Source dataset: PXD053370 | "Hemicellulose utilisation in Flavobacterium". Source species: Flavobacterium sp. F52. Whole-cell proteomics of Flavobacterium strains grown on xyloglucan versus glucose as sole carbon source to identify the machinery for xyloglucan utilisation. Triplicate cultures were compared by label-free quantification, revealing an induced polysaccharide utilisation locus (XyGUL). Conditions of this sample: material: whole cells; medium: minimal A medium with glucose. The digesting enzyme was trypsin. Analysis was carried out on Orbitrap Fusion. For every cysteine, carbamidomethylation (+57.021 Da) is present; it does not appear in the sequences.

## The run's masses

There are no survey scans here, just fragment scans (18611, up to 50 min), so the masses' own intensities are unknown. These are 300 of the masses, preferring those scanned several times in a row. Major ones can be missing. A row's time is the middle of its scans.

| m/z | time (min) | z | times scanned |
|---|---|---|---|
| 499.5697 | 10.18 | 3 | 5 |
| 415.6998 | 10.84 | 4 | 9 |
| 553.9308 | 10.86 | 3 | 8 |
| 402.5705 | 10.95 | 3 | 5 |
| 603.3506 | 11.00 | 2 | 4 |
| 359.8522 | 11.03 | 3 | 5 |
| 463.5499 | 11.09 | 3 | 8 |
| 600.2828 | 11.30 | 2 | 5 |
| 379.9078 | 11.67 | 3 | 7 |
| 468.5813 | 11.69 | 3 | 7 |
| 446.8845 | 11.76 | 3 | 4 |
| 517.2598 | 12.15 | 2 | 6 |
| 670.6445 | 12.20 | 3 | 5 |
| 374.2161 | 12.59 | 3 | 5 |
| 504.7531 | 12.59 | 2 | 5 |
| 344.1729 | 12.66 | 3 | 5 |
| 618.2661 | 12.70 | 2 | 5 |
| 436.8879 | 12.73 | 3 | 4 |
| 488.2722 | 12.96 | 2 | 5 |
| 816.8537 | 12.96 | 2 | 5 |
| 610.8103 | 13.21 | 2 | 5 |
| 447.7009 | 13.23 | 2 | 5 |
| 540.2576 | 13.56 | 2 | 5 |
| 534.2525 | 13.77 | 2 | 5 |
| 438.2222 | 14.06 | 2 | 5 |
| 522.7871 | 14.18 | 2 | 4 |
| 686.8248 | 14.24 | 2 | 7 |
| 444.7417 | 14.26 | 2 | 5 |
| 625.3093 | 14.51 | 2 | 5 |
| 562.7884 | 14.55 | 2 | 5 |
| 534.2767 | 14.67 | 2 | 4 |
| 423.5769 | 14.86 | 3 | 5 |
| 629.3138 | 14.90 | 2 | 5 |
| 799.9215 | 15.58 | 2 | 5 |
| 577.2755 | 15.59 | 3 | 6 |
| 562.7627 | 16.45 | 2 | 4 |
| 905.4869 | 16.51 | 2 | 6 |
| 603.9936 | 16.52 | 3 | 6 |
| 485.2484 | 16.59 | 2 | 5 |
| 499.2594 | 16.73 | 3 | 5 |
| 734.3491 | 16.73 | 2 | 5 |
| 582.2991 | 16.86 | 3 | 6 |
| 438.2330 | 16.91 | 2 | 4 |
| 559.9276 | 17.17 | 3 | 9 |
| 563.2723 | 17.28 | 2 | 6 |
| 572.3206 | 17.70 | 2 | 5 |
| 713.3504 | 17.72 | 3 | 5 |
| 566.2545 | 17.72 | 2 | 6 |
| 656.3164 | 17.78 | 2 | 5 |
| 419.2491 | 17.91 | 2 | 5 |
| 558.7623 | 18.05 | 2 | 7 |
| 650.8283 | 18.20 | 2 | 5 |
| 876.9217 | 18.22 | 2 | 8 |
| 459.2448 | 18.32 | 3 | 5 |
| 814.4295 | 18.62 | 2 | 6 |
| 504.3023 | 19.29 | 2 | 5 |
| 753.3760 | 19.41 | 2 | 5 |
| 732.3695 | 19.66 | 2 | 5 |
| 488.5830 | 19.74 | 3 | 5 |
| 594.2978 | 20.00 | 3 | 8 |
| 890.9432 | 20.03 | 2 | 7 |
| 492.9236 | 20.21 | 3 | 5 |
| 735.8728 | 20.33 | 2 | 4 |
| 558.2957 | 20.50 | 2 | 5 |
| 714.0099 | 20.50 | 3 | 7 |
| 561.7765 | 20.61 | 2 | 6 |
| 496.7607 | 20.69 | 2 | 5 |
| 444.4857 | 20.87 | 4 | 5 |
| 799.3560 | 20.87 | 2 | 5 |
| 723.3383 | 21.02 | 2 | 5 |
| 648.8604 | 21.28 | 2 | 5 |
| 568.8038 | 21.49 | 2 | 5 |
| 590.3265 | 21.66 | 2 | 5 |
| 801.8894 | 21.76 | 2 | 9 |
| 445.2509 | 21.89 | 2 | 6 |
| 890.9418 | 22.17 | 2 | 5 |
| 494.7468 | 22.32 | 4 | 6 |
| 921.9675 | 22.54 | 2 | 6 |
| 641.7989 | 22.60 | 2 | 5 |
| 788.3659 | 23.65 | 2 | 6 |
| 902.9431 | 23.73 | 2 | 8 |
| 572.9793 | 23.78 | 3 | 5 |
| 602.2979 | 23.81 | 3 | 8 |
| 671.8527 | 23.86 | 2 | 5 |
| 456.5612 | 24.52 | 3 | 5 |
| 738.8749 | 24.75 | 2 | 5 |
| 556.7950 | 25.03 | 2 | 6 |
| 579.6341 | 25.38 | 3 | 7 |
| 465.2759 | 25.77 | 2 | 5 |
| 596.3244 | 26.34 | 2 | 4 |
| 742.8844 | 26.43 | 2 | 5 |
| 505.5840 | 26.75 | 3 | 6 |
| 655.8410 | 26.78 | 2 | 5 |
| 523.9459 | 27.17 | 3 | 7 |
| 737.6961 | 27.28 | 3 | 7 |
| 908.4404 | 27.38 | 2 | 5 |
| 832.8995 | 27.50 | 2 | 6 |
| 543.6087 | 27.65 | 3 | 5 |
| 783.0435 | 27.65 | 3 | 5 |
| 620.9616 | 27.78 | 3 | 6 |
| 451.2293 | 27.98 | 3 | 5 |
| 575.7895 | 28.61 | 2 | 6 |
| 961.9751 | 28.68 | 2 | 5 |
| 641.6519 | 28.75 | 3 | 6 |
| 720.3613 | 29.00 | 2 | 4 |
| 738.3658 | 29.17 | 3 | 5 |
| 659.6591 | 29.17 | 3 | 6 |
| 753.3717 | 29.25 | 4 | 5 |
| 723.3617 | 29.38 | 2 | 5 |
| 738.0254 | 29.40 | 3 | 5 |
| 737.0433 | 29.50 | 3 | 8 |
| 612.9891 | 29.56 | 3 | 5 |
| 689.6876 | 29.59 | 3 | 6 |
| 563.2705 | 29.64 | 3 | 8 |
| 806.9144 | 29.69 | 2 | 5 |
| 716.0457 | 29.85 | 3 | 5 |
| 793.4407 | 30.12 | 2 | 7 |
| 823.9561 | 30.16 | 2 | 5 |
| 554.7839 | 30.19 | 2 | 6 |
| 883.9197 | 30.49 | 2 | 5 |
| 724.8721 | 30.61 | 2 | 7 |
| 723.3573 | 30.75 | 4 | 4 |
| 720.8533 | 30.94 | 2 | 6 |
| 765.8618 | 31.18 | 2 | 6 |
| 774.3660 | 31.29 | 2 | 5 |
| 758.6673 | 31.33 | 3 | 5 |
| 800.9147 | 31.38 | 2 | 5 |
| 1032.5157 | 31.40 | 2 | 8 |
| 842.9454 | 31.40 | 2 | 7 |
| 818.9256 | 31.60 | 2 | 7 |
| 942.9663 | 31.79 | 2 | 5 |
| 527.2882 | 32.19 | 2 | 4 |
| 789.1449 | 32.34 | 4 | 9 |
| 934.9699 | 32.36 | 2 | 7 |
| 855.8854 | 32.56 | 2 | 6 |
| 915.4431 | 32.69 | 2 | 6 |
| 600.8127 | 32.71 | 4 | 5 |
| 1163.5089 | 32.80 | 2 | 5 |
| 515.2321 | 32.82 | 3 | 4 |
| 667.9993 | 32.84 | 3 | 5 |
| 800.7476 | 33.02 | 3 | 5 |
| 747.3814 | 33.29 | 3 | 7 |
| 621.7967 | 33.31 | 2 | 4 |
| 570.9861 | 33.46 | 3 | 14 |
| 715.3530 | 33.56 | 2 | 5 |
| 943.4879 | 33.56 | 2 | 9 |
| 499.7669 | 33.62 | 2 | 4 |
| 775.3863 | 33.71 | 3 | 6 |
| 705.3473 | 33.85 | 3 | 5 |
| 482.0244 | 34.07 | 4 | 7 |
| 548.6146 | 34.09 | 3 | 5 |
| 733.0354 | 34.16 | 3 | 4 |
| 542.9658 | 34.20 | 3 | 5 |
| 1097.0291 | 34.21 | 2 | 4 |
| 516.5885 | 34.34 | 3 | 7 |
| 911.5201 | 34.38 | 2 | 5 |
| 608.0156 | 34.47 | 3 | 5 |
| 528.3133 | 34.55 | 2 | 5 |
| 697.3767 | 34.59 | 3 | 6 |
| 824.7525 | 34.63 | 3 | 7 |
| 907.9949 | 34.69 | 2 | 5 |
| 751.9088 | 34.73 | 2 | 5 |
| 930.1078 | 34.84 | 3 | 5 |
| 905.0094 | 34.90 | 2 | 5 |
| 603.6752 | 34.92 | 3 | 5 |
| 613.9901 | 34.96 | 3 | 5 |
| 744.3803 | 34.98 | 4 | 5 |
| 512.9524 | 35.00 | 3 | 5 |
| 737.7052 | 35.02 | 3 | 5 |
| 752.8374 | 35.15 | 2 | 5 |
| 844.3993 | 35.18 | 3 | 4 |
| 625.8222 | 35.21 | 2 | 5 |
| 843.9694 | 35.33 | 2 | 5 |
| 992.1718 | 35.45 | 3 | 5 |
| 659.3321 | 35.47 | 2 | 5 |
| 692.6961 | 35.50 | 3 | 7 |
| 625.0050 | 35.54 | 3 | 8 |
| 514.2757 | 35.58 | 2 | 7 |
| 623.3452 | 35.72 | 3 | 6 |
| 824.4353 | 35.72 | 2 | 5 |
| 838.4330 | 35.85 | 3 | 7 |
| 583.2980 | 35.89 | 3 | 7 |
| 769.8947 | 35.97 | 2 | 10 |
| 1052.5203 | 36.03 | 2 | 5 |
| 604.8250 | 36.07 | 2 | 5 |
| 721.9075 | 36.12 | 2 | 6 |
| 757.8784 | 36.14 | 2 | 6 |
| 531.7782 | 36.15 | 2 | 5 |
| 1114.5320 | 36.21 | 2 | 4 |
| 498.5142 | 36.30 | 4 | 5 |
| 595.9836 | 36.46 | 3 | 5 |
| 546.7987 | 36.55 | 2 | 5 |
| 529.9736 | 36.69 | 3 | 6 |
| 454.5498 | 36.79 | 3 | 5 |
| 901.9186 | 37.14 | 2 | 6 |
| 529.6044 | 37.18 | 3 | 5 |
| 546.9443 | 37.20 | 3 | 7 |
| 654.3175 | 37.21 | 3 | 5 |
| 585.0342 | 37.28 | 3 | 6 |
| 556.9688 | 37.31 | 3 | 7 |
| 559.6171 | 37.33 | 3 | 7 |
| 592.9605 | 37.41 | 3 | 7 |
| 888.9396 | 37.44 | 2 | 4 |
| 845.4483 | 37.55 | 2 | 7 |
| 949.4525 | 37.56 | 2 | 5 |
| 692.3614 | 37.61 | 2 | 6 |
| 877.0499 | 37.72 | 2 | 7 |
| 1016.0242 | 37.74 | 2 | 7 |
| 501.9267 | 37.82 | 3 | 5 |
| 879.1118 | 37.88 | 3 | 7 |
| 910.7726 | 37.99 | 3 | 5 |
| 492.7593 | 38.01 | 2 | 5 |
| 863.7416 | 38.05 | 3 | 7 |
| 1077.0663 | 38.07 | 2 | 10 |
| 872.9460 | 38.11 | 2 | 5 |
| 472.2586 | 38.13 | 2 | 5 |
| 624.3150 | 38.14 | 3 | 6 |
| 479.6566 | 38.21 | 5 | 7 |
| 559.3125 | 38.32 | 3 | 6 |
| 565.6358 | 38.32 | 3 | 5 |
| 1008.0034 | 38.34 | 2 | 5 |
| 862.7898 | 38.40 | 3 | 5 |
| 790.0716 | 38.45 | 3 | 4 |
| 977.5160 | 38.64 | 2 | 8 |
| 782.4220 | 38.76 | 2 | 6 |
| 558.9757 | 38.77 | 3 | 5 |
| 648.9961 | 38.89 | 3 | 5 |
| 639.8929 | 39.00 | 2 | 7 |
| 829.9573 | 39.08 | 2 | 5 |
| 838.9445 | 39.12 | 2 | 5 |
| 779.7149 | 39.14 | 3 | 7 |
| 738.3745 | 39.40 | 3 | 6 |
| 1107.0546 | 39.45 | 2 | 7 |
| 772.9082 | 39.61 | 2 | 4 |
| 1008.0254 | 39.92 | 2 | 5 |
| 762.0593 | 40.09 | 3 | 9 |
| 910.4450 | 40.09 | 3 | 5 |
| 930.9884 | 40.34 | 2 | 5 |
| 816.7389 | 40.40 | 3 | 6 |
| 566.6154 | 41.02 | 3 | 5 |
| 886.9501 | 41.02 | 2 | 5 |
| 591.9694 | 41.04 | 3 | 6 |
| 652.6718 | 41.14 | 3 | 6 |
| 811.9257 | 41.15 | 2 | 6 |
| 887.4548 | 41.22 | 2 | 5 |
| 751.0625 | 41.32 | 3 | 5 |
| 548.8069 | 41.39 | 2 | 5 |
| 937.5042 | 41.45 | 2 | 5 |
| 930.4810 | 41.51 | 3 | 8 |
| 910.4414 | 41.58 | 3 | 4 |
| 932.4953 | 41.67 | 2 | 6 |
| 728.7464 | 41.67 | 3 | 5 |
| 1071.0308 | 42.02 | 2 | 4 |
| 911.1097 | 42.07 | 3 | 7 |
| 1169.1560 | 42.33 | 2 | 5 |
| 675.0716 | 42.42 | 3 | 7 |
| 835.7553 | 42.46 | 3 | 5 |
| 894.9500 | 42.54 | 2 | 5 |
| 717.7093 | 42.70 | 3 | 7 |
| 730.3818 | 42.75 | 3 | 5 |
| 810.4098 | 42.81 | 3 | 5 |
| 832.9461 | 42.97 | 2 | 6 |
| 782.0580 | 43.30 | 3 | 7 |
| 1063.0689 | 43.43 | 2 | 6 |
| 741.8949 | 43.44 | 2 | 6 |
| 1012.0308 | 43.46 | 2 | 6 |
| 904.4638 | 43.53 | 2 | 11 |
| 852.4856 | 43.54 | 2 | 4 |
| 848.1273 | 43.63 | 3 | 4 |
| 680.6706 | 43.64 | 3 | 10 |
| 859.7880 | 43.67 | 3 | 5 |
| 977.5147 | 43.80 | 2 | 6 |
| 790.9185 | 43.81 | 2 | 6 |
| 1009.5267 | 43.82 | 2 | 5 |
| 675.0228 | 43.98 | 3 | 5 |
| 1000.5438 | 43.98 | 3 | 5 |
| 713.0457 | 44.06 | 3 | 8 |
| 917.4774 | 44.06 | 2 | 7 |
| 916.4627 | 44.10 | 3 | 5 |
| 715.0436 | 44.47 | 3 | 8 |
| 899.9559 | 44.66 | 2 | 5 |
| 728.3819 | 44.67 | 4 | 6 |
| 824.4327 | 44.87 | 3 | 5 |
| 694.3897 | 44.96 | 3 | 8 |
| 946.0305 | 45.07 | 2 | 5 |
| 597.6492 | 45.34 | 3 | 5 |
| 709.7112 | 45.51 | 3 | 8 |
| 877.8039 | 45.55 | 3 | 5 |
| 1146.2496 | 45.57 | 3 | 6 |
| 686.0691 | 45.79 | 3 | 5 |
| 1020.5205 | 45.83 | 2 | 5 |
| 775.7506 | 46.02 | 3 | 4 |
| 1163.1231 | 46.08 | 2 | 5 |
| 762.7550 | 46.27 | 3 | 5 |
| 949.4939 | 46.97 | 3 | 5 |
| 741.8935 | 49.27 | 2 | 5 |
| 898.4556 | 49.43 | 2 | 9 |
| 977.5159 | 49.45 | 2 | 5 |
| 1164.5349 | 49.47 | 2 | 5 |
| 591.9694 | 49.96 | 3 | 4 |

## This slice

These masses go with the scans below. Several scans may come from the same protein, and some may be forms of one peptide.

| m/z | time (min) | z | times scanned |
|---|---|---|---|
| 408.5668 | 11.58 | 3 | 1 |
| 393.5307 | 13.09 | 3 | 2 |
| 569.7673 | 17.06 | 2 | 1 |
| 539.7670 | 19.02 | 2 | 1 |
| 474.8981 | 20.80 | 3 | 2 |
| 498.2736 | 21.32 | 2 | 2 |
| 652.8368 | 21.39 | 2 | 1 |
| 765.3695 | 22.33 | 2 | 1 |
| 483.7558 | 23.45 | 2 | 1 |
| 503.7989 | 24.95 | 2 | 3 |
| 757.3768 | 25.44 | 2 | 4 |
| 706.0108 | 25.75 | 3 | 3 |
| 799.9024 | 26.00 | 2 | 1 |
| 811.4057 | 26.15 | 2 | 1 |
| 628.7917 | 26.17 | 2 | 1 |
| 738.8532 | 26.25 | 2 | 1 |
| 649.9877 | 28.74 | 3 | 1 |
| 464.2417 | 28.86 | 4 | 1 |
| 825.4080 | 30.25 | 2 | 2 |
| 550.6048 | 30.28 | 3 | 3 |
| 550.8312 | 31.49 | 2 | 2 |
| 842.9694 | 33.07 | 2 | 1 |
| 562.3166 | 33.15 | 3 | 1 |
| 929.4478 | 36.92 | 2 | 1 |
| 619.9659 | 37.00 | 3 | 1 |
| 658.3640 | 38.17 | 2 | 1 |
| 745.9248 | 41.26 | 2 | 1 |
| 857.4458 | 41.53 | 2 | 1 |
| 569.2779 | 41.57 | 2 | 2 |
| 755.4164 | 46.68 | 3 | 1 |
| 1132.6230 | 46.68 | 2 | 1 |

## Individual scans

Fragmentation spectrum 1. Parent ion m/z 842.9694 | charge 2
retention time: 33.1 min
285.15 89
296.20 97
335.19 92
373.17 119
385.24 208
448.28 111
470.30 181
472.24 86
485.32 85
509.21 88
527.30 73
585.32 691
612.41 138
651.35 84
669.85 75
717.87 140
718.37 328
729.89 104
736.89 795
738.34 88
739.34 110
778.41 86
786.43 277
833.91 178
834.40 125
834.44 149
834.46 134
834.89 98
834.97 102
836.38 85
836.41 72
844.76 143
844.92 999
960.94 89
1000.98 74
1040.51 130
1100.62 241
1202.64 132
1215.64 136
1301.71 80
Ions assigned:
  736.89 y13²⁺
  585.32 b5
  786.43 y14²⁺
  1100.62 y10
  470.30 b4
  1215.64 y11
  834.46 precursor-NH3²⁺
  472.24 int VKED
What it could be:
  IVKEDPEATVETIIK: good, 90%

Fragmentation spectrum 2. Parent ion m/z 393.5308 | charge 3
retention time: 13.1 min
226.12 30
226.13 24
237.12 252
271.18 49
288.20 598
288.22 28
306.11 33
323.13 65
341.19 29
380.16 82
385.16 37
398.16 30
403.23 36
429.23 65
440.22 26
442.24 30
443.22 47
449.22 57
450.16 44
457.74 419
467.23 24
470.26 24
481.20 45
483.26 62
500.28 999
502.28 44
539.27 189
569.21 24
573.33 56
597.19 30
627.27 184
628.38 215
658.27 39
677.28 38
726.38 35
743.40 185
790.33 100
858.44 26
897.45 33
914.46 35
Ions assigned:
  500.28 y4
  288.20 y2
  457.74 y8²⁺
  237.12 a2
  628.38 y5
  539.27 y9²⁺
  743.40 y6
  429.23 y7²⁺
  483.26 y4-NH3
  449.22 y8-NH3²⁺
  271.18 y2-NH3
  450.16 int YGND
  403.23 y3
  726.38 y6-NH3
  914.46 y8
What it could be:
  TYGNDKPDIR: firm, 99%

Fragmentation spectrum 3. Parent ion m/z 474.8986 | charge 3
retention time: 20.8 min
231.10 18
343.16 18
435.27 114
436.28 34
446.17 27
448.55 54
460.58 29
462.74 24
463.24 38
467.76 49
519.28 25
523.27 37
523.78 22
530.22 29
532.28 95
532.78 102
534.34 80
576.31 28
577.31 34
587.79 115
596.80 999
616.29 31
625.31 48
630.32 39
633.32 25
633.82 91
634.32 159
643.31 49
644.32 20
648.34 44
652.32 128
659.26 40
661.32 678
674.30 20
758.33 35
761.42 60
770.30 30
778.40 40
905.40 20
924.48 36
Ions assigned:
  596.80 y9²⁺
  661.32 y10²⁺
  652.32 y10-H2O²⁺
  587.79 y9-H2O²⁺
  435.27 y3
  532.78 y8²⁺ iso1
  532.28 y8²⁺
  534.34 y4
  467.76 y7²⁺
  778.40 y6
  523.27 y8-H2O²⁺
  530.22 int EERD
What it could be:
  TEEERDEVFIR: firm, 99%

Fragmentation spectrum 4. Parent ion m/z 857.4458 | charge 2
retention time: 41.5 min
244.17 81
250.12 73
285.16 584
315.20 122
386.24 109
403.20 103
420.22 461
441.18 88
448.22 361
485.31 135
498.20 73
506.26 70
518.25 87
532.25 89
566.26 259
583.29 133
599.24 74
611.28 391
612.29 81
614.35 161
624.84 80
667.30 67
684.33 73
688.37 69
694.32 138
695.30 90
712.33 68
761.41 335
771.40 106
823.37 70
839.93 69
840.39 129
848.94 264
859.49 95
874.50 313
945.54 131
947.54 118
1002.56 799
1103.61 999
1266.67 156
Ions assigned:
  1103.61 y11
  1002.56 y10
  285.16 b3
  420.22 a4
  611.28 b5
  448.22 b4
  761.41 y7
  874.50 y8
  848.94 precursor-NH3²⁺
  614.35 y6
  1266.67 y12
  694.32 b6-H2O
  485.31 y5
  583.29 a5
  945.54 y9
  840.39 b8
  315.20 y3
  386.24 y4
  695.30 b6-NH3
  441.18 int NYY
  244.17 y2
  624.84 y12-H2O²⁺
  823.37 b8-NH3
  712.33 b6
What it could be:
  GLNYYTGAIFEVAAPK: firm, 99%

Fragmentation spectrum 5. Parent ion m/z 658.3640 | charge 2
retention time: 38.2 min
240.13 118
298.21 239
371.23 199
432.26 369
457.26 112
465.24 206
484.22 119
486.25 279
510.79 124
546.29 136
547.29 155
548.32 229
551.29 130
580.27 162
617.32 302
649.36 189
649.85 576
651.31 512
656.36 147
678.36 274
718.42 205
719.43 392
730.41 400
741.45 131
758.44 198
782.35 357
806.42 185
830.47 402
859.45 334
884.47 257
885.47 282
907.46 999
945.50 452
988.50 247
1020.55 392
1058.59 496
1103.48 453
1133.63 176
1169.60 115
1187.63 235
Ions assigned:
  649.85 precursor-NH3²⁺
  1058.59 y9
  945.50 y8
  830.47 y7
  432.26 y3
  885.47 b8 iso1
  486.25 b4
  884.47 b8
  1187.63 y10
  371.23 b3
  649.36 precursor-H2O²⁺
  547.29 y4
  656.36 b6
  240.13 b2-H2O
  1169.60 b10
What it could be:
  KEIDGLIDWVK: firm, 99%
Probable second peptide in the scan: LVSSFMAFEER, charge 2, m/z 658.32; its peaks: y4 580.27, y5 651.31, y6 782.35, y9 1103.48

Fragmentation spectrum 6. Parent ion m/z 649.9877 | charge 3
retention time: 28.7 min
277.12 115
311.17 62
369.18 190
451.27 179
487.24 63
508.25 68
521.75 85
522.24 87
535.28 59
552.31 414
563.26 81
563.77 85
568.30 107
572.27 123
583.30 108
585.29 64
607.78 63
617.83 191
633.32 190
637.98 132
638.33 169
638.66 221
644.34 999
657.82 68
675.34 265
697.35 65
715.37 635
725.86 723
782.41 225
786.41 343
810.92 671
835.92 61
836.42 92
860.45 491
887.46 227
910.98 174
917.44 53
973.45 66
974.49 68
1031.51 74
Ions assigned: none made
What it could be: no confident match
Part of the spectrum fits: FEVKEPGEGSTAYTYIR, charge 3, m/z 649.65; its peaks: b2 277.12, y3 451.27, y4 552.31, b5 633.32, y5 715.37, y6 786.41, y7 887.46, y8 974.49

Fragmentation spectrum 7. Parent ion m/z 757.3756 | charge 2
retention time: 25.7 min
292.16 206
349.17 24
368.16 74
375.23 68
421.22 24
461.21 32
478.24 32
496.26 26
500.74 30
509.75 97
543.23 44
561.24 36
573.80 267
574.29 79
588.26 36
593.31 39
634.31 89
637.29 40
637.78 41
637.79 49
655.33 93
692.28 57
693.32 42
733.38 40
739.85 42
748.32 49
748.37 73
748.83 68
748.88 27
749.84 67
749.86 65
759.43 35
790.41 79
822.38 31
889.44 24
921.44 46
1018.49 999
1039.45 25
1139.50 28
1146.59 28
Ions assigned:
  1018.49 y10
  573.80 y11²⁺
  292.16 int YK
  509.75 y10²⁺
  655.33 y12²⁺
  634.31 y6
  790.41 y8
  368.16 b3
  748.37 precursor-H2O²⁺
  375.23 y3
  921.44 y9
  733.38 y7
  593.31 b5
  478.24 b4-H2O
  500.74 y10-H2O²⁺
  1139.50 b11
  1146.59 y11
  496.26 b4
What it could be:
  GFYKPMGVSGDSLR: firm, 99%

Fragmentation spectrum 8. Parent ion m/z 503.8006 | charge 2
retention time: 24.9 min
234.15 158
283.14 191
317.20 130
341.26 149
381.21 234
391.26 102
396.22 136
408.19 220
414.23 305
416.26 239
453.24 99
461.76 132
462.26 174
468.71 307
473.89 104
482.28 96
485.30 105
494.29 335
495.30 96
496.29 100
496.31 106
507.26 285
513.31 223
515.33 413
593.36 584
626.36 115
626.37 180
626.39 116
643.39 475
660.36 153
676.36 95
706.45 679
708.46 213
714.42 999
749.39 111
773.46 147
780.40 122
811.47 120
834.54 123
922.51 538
Ions assigned:
  706.45 y6
  593.36 y5
  494.29 y4
  414.23 b4
  381.21 y3
  513.31 b5
  283.14 b3-H2O
  234.15 y2
  341.26 int KIV
  773.46 b7
  396.22 b4-H2O
  834.54 y7
  626.39 b6
  485.30 a5
What it could be:
  GDKIVLFSK: firm, 99%

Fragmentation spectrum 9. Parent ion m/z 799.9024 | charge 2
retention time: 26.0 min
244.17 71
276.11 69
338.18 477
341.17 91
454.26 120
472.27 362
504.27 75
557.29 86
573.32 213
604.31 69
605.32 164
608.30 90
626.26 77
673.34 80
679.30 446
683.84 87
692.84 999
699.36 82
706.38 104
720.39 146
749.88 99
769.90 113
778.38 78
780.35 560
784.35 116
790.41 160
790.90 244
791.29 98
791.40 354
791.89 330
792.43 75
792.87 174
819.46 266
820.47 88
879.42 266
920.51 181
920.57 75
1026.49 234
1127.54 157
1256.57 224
Ions assigned:
  692.84 y11²⁺
  780.35 y6
  338.18 y2
  679.30 y5
  472.27 b4
  791.40 precursor-H2O²⁺ iso1
  879.42 y7
  819.46 b7
  790.90 precursor-H2O²⁺
  1026.49 y8
  1256.57 y10
  573.32 b5
  920.51 b8
  1127.54 y9
  720.39 b6
  454.26 b4-H2O
  683.84 y11-H2O²⁺
What it could be:
  TIKETFVTPEDYR: firm, 99%

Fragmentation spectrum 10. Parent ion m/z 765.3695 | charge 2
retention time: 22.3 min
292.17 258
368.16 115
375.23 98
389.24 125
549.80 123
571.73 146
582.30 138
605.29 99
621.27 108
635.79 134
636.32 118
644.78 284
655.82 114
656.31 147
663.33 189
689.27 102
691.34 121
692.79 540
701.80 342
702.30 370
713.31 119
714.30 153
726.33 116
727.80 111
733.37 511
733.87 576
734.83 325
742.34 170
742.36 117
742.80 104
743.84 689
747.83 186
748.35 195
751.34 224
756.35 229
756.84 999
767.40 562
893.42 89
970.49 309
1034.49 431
Compared with scan 7, this peptide measures about 15.99 Da heavier. Shared peaks include that scan's b3 and y3. Shifted by that mass, divided by the ion's charge: that scan's y10 to 1034.49, y12²⁺ to 663.33.
Ions assigned:
  733.87 precursor-CH4SO²⁺ iso1
  733.37 precursor-CH4SO²⁺
  1034.49 y10
  970.49 y10-CH4SO
  663.33 y12²⁺
  368.16 b3
  375.23 y3
What it could be:
  GFYKPM(+15.99)GVSGDSLR: good, 90%

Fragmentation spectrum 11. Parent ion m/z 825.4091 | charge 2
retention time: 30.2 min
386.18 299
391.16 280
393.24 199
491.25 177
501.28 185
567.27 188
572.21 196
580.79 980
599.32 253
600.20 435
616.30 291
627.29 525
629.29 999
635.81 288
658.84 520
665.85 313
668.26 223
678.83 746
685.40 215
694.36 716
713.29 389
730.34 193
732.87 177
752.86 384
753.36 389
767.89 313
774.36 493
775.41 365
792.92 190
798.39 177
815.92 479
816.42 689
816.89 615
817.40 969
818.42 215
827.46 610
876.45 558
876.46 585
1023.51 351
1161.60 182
Ions assigned:
  629.29 b12²⁺
  580.79 y10²⁺
  817.40 precursor-NH3²⁺ iso1
  678.83 b13²⁺
  694.36 y13²⁺
  816.89 precursor-NH3²⁺
  876.46 y8
  627.29 b6
  658.84 y12²⁺
  774.36 b7
  775.41 y7
  1023.51 y9
  767.89 y14²⁺
  391.16 b4
  393.24 y3
What it could be:
  DFAGVHFTGSTHVFK: firm, 99%

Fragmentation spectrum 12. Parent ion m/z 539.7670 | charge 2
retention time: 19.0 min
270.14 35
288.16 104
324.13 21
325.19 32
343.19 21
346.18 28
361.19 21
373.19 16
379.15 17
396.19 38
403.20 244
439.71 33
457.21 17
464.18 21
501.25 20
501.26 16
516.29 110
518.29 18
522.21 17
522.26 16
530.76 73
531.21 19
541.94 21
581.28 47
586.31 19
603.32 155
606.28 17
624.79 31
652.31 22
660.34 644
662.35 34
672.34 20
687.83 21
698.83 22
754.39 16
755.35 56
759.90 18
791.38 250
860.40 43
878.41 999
Ions assigned:
  878.41 y10
  660.34 y8
  403.20 y5
  603.32 y7
  516.29 y6
  530.76 precursor-H2O²⁺
  860.40 y10-H2O
  439.71 y10²⁺
  346.18 y4
What it could be:
  TVAM(+15.99)GSIGGGGR: firm, 99%

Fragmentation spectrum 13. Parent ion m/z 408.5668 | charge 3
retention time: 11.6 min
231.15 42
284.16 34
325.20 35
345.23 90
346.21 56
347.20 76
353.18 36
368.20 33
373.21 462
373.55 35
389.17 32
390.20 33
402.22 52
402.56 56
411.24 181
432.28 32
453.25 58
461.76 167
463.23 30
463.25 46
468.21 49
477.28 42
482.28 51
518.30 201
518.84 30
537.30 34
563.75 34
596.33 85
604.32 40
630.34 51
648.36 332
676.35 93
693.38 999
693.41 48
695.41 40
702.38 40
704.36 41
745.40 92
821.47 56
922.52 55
Ions assigned:
  693.38 y6
  518.30 y9²⁺
  411.24 y7²⁺
  461.76 y8²⁺
  676.35 y6-NH3
  345.23 y3
  596.33 y5
  347.20 y6²⁺
  453.25 y8-NH3²⁺
  402.56 precursor-H2O³⁺
  821.47 y7
  922.52 y8
  482.28 y4
  284.16 b3-H2O
What it could be:
  STLTKPNHIGR: firm, 99%

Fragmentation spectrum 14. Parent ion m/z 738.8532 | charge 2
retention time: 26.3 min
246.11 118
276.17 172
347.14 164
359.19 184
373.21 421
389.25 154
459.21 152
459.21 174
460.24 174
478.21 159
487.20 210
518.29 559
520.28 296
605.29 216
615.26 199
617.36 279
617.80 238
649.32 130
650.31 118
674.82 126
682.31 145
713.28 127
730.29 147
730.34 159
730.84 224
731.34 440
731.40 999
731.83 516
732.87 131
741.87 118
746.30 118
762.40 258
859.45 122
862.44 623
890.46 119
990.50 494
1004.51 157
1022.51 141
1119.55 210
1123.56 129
Ions assigned:
  731.40 y6
  862.44 y7
  518.29 y4
  990.50 y8
  617.36 y5
  730.84 precursor-NH3²⁺ iso1
  487.20 b4
  1119.55 y9
  615.26 b5
  276.17 y2
  730.34 precursor-NH3²⁺
  389.25 y3
  459.21 a4
  682.31 y11²⁺
  746.30 b6
What it could be:
  IDEEQMNVEITR: firm, 99%

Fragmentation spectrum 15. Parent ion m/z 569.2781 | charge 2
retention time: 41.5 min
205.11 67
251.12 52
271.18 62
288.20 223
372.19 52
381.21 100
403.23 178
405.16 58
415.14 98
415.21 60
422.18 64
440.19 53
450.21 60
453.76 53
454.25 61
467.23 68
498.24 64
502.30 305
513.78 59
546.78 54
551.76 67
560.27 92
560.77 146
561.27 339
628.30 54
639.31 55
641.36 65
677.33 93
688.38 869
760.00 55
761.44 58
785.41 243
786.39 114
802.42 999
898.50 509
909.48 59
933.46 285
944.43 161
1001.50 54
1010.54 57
Ions assigned:
  802.42 y6
  688.38 y5
  502.30 y4
  933.46 y7
  288.20 y2
  403.23 y3
  560.77 precursor-NH3²⁺
  560.27 precursor-H2O²⁺
  271.18 y2-NH3
What it could be:
  GFMNWVDLR: firm, 99%

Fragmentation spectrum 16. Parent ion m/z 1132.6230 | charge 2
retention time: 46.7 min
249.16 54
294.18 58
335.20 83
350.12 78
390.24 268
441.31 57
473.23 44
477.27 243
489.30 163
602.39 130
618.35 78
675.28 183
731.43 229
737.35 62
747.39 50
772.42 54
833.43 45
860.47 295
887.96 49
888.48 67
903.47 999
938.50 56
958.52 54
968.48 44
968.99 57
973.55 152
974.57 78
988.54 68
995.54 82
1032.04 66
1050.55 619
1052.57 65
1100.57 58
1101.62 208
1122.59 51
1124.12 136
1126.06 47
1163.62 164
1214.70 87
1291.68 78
Ions assigned:
  903.47 y9
  1050.55 y10
  860.47 b7
  390.24 b3
  477.27 y5
  731.43 b6
  1101.62 b9
  1163.62 y11
  489.30 b4
  973.55 b8
  1124.12 precursor-NH3²⁺
  602.39 b5
  1214.70 b10
  335.20 y3
  1291.68 y12
  888.48 y16²⁺
  249.16 a2
What it could be:
  IYLVLEELQLFPETVAATSK: firm, 99%

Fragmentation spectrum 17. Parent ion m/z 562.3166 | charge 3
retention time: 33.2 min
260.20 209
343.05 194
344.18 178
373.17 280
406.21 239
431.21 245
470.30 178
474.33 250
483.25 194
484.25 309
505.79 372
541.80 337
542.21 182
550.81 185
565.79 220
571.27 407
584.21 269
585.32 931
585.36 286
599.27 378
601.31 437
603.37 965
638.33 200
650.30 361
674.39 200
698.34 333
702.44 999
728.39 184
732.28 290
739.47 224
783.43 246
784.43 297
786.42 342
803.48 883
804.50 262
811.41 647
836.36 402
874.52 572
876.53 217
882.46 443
Same neutral mass as scan 1, in a different charge state and at about the same time. Recurring here: scan 1's b4, b5 and y14²⁺.
Ions assigned:
  702.44 y6
  603.37 y5
  585.32 b5
  803.48 y7
  811.41 b7
  874.52 y8
  882.46 b8
  786.42 y14²⁺
  541.80 y10-H2O²⁺
  585.36 y5-H2O
  373.17 int KED
  474.33 y4
  431.21 int TVET
  406.21 b7²⁺
  260.20 y2
  483.25 b9-H2O²⁺
  550.81 y10²⁺
  728.39 y13-NH3²⁺
  470.30 b4
What it could be:
  IVKEDPEATVETIIK: firm, 99%

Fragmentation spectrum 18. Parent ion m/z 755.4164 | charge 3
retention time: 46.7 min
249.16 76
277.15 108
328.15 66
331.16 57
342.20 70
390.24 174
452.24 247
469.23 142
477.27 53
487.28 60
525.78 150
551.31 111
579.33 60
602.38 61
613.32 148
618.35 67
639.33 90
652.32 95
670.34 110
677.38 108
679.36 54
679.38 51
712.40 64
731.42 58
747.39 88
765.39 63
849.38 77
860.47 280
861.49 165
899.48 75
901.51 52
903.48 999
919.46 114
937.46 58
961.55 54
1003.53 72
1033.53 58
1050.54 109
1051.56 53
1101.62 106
The same neutral mass as scan 16, in a different charge state and at about the same time. Recurring here: that scan's b3, b5, b6, b7, b9, y5, y9 and y10.
Ions assigned:
  903.48 y9
  860.47 b7
  452.24 y9²⁺
  390.24 b3
  525.78 y10²⁺
  1050.54 y10
  277.15 b2
  677.38 y7
  1101.62 b9
  249.16 a2
  342.20 int VLE
  602.38 b5
  731.42 b6
  1033.53 y10-NH3
  477.27 y5
What it could be:
  IYLVLEELQLFPETVAATSK: firm, 99%

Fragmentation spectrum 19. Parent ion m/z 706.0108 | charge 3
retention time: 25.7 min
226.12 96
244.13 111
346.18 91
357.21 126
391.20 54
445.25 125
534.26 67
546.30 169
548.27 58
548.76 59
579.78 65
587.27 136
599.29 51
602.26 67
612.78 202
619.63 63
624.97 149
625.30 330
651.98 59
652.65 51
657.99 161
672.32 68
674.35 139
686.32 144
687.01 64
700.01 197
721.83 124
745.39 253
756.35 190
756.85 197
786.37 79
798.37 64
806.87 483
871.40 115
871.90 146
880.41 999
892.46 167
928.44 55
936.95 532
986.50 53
Ions assigned:
  880.41 y15²⁺
  936.95 y16²⁺
  806.87 y14²⁺
  625.30 y16³⁺ iso1
  745.39 y7
  612.78 b11²⁺
  700.01 precursor-H2O³⁺
  756.85 y13²⁺ iso1
  756.35 y13²⁺
  546.30 y5
  892.46 y8
  657.99 y17³⁺
  624.97 y16³⁺
  871.90 y15-NH3²⁺
  686.32 b12²⁺
  674.35 y6
  357.21 b4
  445.25 y4
  721.83 b13²⁺
  871.40 y15-H2O²⁺
  244.13 b3
  226.12 b3-H2O
  346.18 y3
  579.78 y10²⁺
  687.01 y18³⁺
  798.37 y14-NH3²⁺
  548.76 b10²⁺ iso1
  548.27 b10²⁺
  928.44 y16-NH3²⁺
  986.50 y17²⁺
What it could be:
  GSVIFTTHDHEFAQTVGNR: fair, 75%
  GSVLFTTHDHEFAQTVGNR: speculative, 25%
These differ only by I and L, which have the same mass.

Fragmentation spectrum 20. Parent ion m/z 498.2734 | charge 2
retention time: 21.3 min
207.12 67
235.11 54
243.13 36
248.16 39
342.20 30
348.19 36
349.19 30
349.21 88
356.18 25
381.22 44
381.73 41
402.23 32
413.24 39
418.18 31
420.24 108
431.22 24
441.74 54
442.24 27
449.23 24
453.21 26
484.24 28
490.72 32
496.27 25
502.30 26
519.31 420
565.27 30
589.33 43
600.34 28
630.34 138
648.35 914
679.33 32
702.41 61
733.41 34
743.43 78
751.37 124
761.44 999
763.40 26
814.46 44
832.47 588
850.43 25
Ions assigned:
  761.44 y7
  648.35 y6
  832.47 y8
  519.31 y5
  630.34 y6-H2O
  420.24 y4
  349.21 y3
  743.43 y7-H2O
  235.11 b2
  381.22 y7²⁺
  814.46 y8-H2O
  413.24 int AIEV
  248.16 y2
  243.13 int IE
  348.19 b3
  402.23 y4-H2O
What it could be:
  YAIEVATTK: firm, 99%

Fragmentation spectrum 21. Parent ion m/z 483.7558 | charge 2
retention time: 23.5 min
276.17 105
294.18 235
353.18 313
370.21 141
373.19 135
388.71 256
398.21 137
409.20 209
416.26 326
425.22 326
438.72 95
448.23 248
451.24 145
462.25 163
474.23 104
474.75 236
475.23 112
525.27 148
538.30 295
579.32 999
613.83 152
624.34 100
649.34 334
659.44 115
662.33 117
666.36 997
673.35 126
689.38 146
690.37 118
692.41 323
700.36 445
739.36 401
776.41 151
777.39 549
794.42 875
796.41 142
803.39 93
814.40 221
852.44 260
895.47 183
Ions assigned:
  666.36 y5
  794.42 y6
  777.39 y6-NH3
  649.34 y5-NH3
  425.22 y3
  538.30 y4
  448.23 y7²⁺
  474.75 precursor-H2O²⁺
  294.18 y2
  895.47 y7
  525.27 b5-NH3
  370.21 int QQL
  373.19 int QLM
  276.17 y2-H2O
What it could be:
  ATQQLMFK: firm, 99%

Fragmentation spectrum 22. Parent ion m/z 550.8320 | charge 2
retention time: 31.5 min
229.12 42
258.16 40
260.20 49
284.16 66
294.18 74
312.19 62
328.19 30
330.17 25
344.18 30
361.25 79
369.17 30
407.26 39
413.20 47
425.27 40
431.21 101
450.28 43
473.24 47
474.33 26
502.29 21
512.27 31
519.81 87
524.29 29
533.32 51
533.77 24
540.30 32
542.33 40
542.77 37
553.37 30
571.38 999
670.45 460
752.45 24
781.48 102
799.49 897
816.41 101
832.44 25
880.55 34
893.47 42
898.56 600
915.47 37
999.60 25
Ions assigned:
  799.49 y7
  898.56 y8
  670.45 y6
  781.48 y7-H2O
  431.21 b4
  294.18 int PIT-H2O
  284.16 b3-H2O
  312.19 int PIT
  413.20 b4-H2O
  425.27 int LPIT
  880.55 y8-H2O
  999.60 y9
What it could be:
  TTVELPITVK: good, 85%
  another sequence or form: speculative, 15%

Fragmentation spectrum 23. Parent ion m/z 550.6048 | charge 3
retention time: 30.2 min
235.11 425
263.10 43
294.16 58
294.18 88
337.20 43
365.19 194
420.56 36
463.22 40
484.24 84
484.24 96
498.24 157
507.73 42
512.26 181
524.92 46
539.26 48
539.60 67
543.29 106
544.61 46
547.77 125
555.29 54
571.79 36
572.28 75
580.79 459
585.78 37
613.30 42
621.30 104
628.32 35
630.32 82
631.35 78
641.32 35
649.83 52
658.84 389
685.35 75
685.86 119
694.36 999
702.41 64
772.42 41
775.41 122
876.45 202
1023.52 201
The same neutral mass as scan 11, at another charge and at about the same time. Shared peaks include scan 11's y7, y8, y9, y10²⁺, y12²⁺ and y13²⁺.
Ions assigned:
  694.36 y13²⁺
  580.79 y10²⁺
  235.11 a2
  658.84 y12²⁺
  876.45 y8
  1023.52 y9
  365.19 int AGVH
  512.26 y9²⁺
  775.41 y7
  685.86 y13-H2O²⁺ iso1
  294.18 y2
  631.35 y5
  685.35 y13-H2O²⁺
  572.28 y10-NH3²⁺
  649.83 y12-H2O²⁺
  544.61 precursor-H2O³⁺
  263.10 b2
  571.79 y10-H2O²⁺
What it could be:
  DFAGVHFTGSTHVFK: firm, 99%

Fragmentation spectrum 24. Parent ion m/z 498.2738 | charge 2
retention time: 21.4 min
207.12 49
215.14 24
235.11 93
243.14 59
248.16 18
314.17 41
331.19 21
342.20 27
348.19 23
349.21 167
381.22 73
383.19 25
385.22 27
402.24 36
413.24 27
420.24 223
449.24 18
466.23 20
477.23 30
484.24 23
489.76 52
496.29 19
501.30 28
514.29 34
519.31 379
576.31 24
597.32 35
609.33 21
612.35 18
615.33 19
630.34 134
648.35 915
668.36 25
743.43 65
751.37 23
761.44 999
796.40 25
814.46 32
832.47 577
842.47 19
The same precursor as scan 20 and at about the same time. Shared peaks include scan 20's y2, y3, y4, y5, y6, y7, y7²⁺ and y8.
Ions assigned:
  761.44 y7
  648.35 y6
  832.47 y8
  519.31 y5
  420.24 y4
  349.21 y3
  630.34 y6-H2O
  235.11 b2
  381.22 y7²⁺
  743.43 y7-H2O
  489.76 precursor-NH3²⁺
  207.12 a2
  314.17 int AIE
  402.24 y4-H2O
  814.46 y8-H2O
  477.23 b4
  501.30 y5-H2O
  342.20 int IEV
  413.24 int AIEV
  576.31 b5
  348.19 b3
  331.19 y3-H2O
  248.16 y2
  449.24 a4
What it could be:
  YAIEVATTK: firm, 99%

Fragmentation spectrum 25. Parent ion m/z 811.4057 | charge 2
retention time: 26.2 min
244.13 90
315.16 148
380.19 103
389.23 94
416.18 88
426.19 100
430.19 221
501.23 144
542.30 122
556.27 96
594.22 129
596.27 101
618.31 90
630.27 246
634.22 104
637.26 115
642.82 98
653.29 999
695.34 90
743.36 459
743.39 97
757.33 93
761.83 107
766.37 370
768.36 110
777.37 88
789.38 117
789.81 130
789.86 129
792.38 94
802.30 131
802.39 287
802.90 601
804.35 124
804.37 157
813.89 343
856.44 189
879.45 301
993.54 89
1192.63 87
Ions assigned:
  653.29 y6
  802.90 precursor-NH3²⁺
  766.37 y7
  856.44 b8
  315.16 b3
  596.27 y5
  426.19 b4-H2O
  244.13 b2
What it could be:
  KDAEAEIVIGGNYDK: tentative, 45%
  KDAEAEIIVGGNYDK: speculative, 30%
  another sequence or form: speculative, 25%
These differ by one swap of neighbours.

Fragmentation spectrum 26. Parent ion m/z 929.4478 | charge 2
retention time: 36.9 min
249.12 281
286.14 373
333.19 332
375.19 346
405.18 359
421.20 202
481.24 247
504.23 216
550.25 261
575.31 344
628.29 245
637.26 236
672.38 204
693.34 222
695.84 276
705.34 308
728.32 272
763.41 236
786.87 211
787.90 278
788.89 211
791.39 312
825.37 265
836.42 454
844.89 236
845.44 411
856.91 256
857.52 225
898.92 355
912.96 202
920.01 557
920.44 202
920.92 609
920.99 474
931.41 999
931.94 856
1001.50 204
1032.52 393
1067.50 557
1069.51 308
Ions assigned:
  920.92 precursor-NH3²⁺
  836.42 y13²⁺
  286.14 b3
  375.19 y3
  705.34 y11²⁺
  763.41 y6
  786.87 y12²⁺
  1001.50 y8
  920.44 precursor-H2O²⁺
What it could be:
  ADVYFFNTHQFINNK: good, 90%

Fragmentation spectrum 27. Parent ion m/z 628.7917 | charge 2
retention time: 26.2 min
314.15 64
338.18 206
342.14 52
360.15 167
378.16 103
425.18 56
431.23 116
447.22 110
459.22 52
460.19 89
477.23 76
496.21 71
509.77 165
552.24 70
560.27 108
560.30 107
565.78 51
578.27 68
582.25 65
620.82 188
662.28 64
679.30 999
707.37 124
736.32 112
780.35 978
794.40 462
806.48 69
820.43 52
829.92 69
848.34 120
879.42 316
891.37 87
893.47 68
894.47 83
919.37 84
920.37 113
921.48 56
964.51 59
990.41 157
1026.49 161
Compared with scan 9, this peptide measures about 342.22 Da lighter. Shared peaks include scan 9's y2, y5, y6, y7 and y8. Shifted by that mass: scan 9's b6 to 378.16 (b3 here), b7 to 477.23 (b4 here), b8 to 578.27 (b5 here).
Ions assigned:
  679.30 y5
  780.35 y6
  879.42 y7
  338.18 y2
  360.15 b3-H2O
  1026.49 y8
  560.27 b5-H2O
  378.16 b3
  477.23 b4
  578.27 b5
  582.25 y4
  662.28 y5-NH3
  459.22 b4-H2O
What it could be:
  ETFVTPEDYR: firm, 99%

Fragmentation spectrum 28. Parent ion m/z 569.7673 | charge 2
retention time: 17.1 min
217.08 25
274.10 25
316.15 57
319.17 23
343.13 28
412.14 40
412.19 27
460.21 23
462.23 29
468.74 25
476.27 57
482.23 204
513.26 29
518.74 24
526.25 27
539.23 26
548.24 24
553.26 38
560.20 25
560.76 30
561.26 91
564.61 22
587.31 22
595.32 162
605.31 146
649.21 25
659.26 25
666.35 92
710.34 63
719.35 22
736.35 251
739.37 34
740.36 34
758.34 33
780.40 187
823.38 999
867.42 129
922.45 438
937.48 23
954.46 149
Ions assigned:
  823.38 y7
  922.45 y8
  736.35 y6
  605.31 y5
  561.26 precursor-NH3²⁺
  316.15 b3
  476.27 y4
  560.76 precursor-H2O²⁺
  526.25 y9²⁺
  412.19 y7²⁺
  217.08 b2
  587.31 y5-H2O
What it could be:
  SEVSMEETVK: firm, 99%

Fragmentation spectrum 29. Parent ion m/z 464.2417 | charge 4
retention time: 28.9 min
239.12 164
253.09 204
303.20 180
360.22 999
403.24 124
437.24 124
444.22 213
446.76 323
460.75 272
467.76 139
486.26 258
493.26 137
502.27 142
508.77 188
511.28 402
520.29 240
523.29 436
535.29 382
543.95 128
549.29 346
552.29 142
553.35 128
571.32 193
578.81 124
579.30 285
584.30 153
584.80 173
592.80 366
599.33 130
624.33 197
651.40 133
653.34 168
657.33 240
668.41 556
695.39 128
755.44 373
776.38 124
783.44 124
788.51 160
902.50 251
Ions assigned:
  360.22 y4
  523.29 y5
  592.80 b10²⁺
  549.29 b9²⁺
  486.26 int DTIR
  657.33 b11-H2O²⁺
  444.22 b7²⁺
  303.20 y3
  584.80 b10-NH3²⁺ iso1
  584.30 b10-NH3²⁺
  776.38 b13²⁺
What it could be:
  YTHDTIRPLSFYGGVK: good, 90%

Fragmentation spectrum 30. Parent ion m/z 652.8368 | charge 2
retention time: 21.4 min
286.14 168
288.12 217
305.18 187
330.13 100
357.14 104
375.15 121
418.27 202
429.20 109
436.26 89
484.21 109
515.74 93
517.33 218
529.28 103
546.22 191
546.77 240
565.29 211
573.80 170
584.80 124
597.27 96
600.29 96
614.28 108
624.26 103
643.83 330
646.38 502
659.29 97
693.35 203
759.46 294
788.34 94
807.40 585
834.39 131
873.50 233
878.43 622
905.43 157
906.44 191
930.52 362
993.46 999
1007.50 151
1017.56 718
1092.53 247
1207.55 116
Ions assigned:
  1017.56 y10
  646.38 y6
  930.52 y9
  643.83 precursor-H2O²⁺
  759.46 y7
  873.50 y8
  517.33 y5
  288.12 b3
  565.29 y11-NH3²⁺
  418.27 y4
  546.22 b6
  305.18 y3
  573.80 y11²⁺
  375.15 b4
  357.14 b4-H2O
  659.29 b7
  788.34 b8
What it could be:
  TGESGNIEVISAK: firm, 99%
Probable second peptide in the scan: VDVDANQEFAAK, charge 2, m/z 653.81; its peaks: b4 429.20, y4 436.26, b6 614.28, y6 693.35, y7 807.40, y8 878.43, y9 993.46, y10 1092.53, y11 1207.55

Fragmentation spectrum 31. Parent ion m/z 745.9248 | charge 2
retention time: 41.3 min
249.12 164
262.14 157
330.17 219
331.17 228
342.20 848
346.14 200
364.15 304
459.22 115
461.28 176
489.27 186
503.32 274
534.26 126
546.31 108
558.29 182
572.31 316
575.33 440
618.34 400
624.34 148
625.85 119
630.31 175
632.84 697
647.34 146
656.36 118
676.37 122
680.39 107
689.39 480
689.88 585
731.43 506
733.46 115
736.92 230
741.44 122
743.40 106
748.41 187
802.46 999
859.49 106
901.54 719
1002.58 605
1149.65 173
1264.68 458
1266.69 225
Ions assigned:
  802.46 y7
  342.20 b3
  901.54 y8
  632.84 y11²⁺
  1002.58 y9
  731.43 y6
  689.39 b6
  1264.68 y11
  575.33 y10²⁺
  618.34 y5
  572.31 b5-H2O
  364.15 int DFT
  503.32 y4
  736.92 precursor-H2O²⁺
  346.14 int DFT-H2O
  489.27 b4
  461.28 a4
  1149.65 y10
  249.12 int FT
  262.14 y2
  624.34 y11-NH3²⁺
What it could be:
  LIDFTVALDKLDK: firm, 99%

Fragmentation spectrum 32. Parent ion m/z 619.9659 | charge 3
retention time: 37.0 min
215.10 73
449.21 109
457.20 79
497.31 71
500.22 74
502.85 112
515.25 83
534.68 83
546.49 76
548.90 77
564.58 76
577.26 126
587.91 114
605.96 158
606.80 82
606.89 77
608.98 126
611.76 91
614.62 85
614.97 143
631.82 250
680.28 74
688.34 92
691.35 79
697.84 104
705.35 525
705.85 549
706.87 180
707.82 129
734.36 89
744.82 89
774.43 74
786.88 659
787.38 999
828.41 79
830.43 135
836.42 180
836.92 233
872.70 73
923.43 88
Same neutral mass as scan 26, at another charge and at about the same time. Recurring here: that scan's y11²⁺, y12²⁺ and y13²⁺.
Ions assigned:
  787.38 y12²⁺ iso1
  786.88 y12²⁺
  705.85 y11²⁺ iso1
  705.35 y11²⁺
  631.82 y10²⁺
  836.92 y13²⁺ iso1
  836.42 y13²⁺
  500.22 int FNTH
What it could be:
  ADVYFFNTHQFINNK: good, 90%

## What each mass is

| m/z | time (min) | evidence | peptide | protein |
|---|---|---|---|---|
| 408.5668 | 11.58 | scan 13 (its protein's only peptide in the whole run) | STLTKPNHIGR | XRE family transcriptional regulator (A0A444VYC3) (rests on one peptide) |
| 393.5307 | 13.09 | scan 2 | TYGNDKPDIR | aspS |
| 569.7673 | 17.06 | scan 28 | SEVSMEETVK | - |
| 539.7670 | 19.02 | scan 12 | TVAM(+15.99)GSIGGGGR | hisS |
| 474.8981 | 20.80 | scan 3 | TEEERDEVFIR | ATPase components of ABC transporters with duplicated ATPase domains (A0ABY0LSH1) |
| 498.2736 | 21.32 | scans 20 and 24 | YAIEVATTK | L-glutamate gamma-semialdehyde dehydrogenase (A0ABY0M3I8) |
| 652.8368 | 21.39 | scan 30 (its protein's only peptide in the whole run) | TGESGNIEVISAK | Outer membrane efflux protein (A0AAC9D671) (rests on one peptide) |
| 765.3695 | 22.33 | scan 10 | GFYKPM(+15.99)GVSGDSLR | Uncharacterized protein (A0A444W1X1) |
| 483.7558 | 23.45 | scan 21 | ATQQLMFK | aspS |
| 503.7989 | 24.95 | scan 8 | GDKIVLFSK | ATPase components of ABC transporters with duplicated ATPase domains (A0ABY0LSH1) |
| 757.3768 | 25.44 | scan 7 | GFYKPMGVSGDSLR | Uncharacterized protein (A0A444W1X1) |
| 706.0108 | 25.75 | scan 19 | GSVIFTTHDHEFAQTVGNR (I or L uncertain) | ATPase components of ABC transporters with duplicated ATPase domains (A0ABY0LSH1) |
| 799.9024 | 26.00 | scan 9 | TIKETFVTPEDYR | L-glutamate gamma-semialdehyde dehydrogenase (A0ABY0M3I8) |
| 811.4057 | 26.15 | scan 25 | KDAEAEIVIGGNYDK (only a guess) | - |
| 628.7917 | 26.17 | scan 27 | ETFVTPEDYR | L-glutamate gamma-semialdehyde dehydrogenase (A0ABY0M3I8) |
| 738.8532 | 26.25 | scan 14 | IDEEQMNVEITR | Uncharacterized protein (A0A444W1X1) |
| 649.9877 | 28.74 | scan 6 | unassigned | - |
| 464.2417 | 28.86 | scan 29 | YTHDTIRPLSFYGGVK | - |
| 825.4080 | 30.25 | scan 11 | DFAGVHFTGSTHVFK | L-glutamate gamma-semialdehyde dehydrogenase (A0ABY0M3I8) |
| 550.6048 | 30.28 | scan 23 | DFAGVHFTGSTHVFK | L-glutamate gamma-semialdehyde dehydrogenase (A0ABY0M3I8) |
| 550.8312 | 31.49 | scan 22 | TTVELPITVK | Asparagine synthetase B (A0A444VV85) |
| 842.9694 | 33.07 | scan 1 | IVKEDPEATVETIIK | - |
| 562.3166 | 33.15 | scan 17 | IVKEDPEATVETIIK | - |
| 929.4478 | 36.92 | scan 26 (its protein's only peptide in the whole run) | ADVYFFNTHQFINNK | SPFH domain / Band 7 family protein (A0AAC9D108) (rests on one peptide) |
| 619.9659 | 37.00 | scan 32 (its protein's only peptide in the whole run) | ADVYFFNTHQFINNK | SPFH domain / Band 7 family protein (A0AAC9D108) (rests on one peptide) |
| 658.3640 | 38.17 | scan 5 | KEIDGLIDWVK | aspS |
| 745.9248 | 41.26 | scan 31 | LIDFTVALDKLDK | hisS |
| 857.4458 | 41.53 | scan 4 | GLNYYTGAIFEVAAPK | hisS |
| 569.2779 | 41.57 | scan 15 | GFMNWVDLR | aspS |
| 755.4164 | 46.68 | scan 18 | IYLVLEELQLFPETVAATSK | hisS |
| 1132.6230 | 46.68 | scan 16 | IYLVLEELQLFPETVAATSK | hisS |

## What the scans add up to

- Scans 2, 5, 15 and 21: 4 peptides of Aspartate--tRNA ligase (aspS, A0AAC9D0I2, Flavobacterium anhuiense). These scans cover residues 32-40, 281-290, 330-340 and 491-498 of its 583 residues.
- Scans 3, 8 and 19: 3 peptides of ATPase components of ABC transporters with duplicated ATPase domains (SAMN02927916_2555, A0ABY0LSH1, Flavobacterium anhuiense). These scans cover residues 343-351, 409-419 and 486-504 of its 539 residues.
- Scans 4, 12, 16, 18 and 31: 4 peptides of Histidine--tRNA ligase (hisS, A0AAC9D0Y0, Flavobacterium anhuiense). These scans cover residues 220-232, 315-342 and 367-386 of its 475 residues.
- Scans 7, 10 and 14: 2 peptides of Uncharacterized protein (NU08_0623, A0A444W1X1, Flavobacterium anhuiense). These scans cover residues 41-54 and 123-134 of its 567 residues.
- Scans 9, 11, 20, 23, 24 and 27: 4 peptides of L-glutamate gamma-semialdehyde dehydrogenase (SAMN02927916_4448, A0ABY0M3I8, Flavobacterium anhuiense). These scans cover residues 257-271, 466-474 and 524-536 of its 541 residues.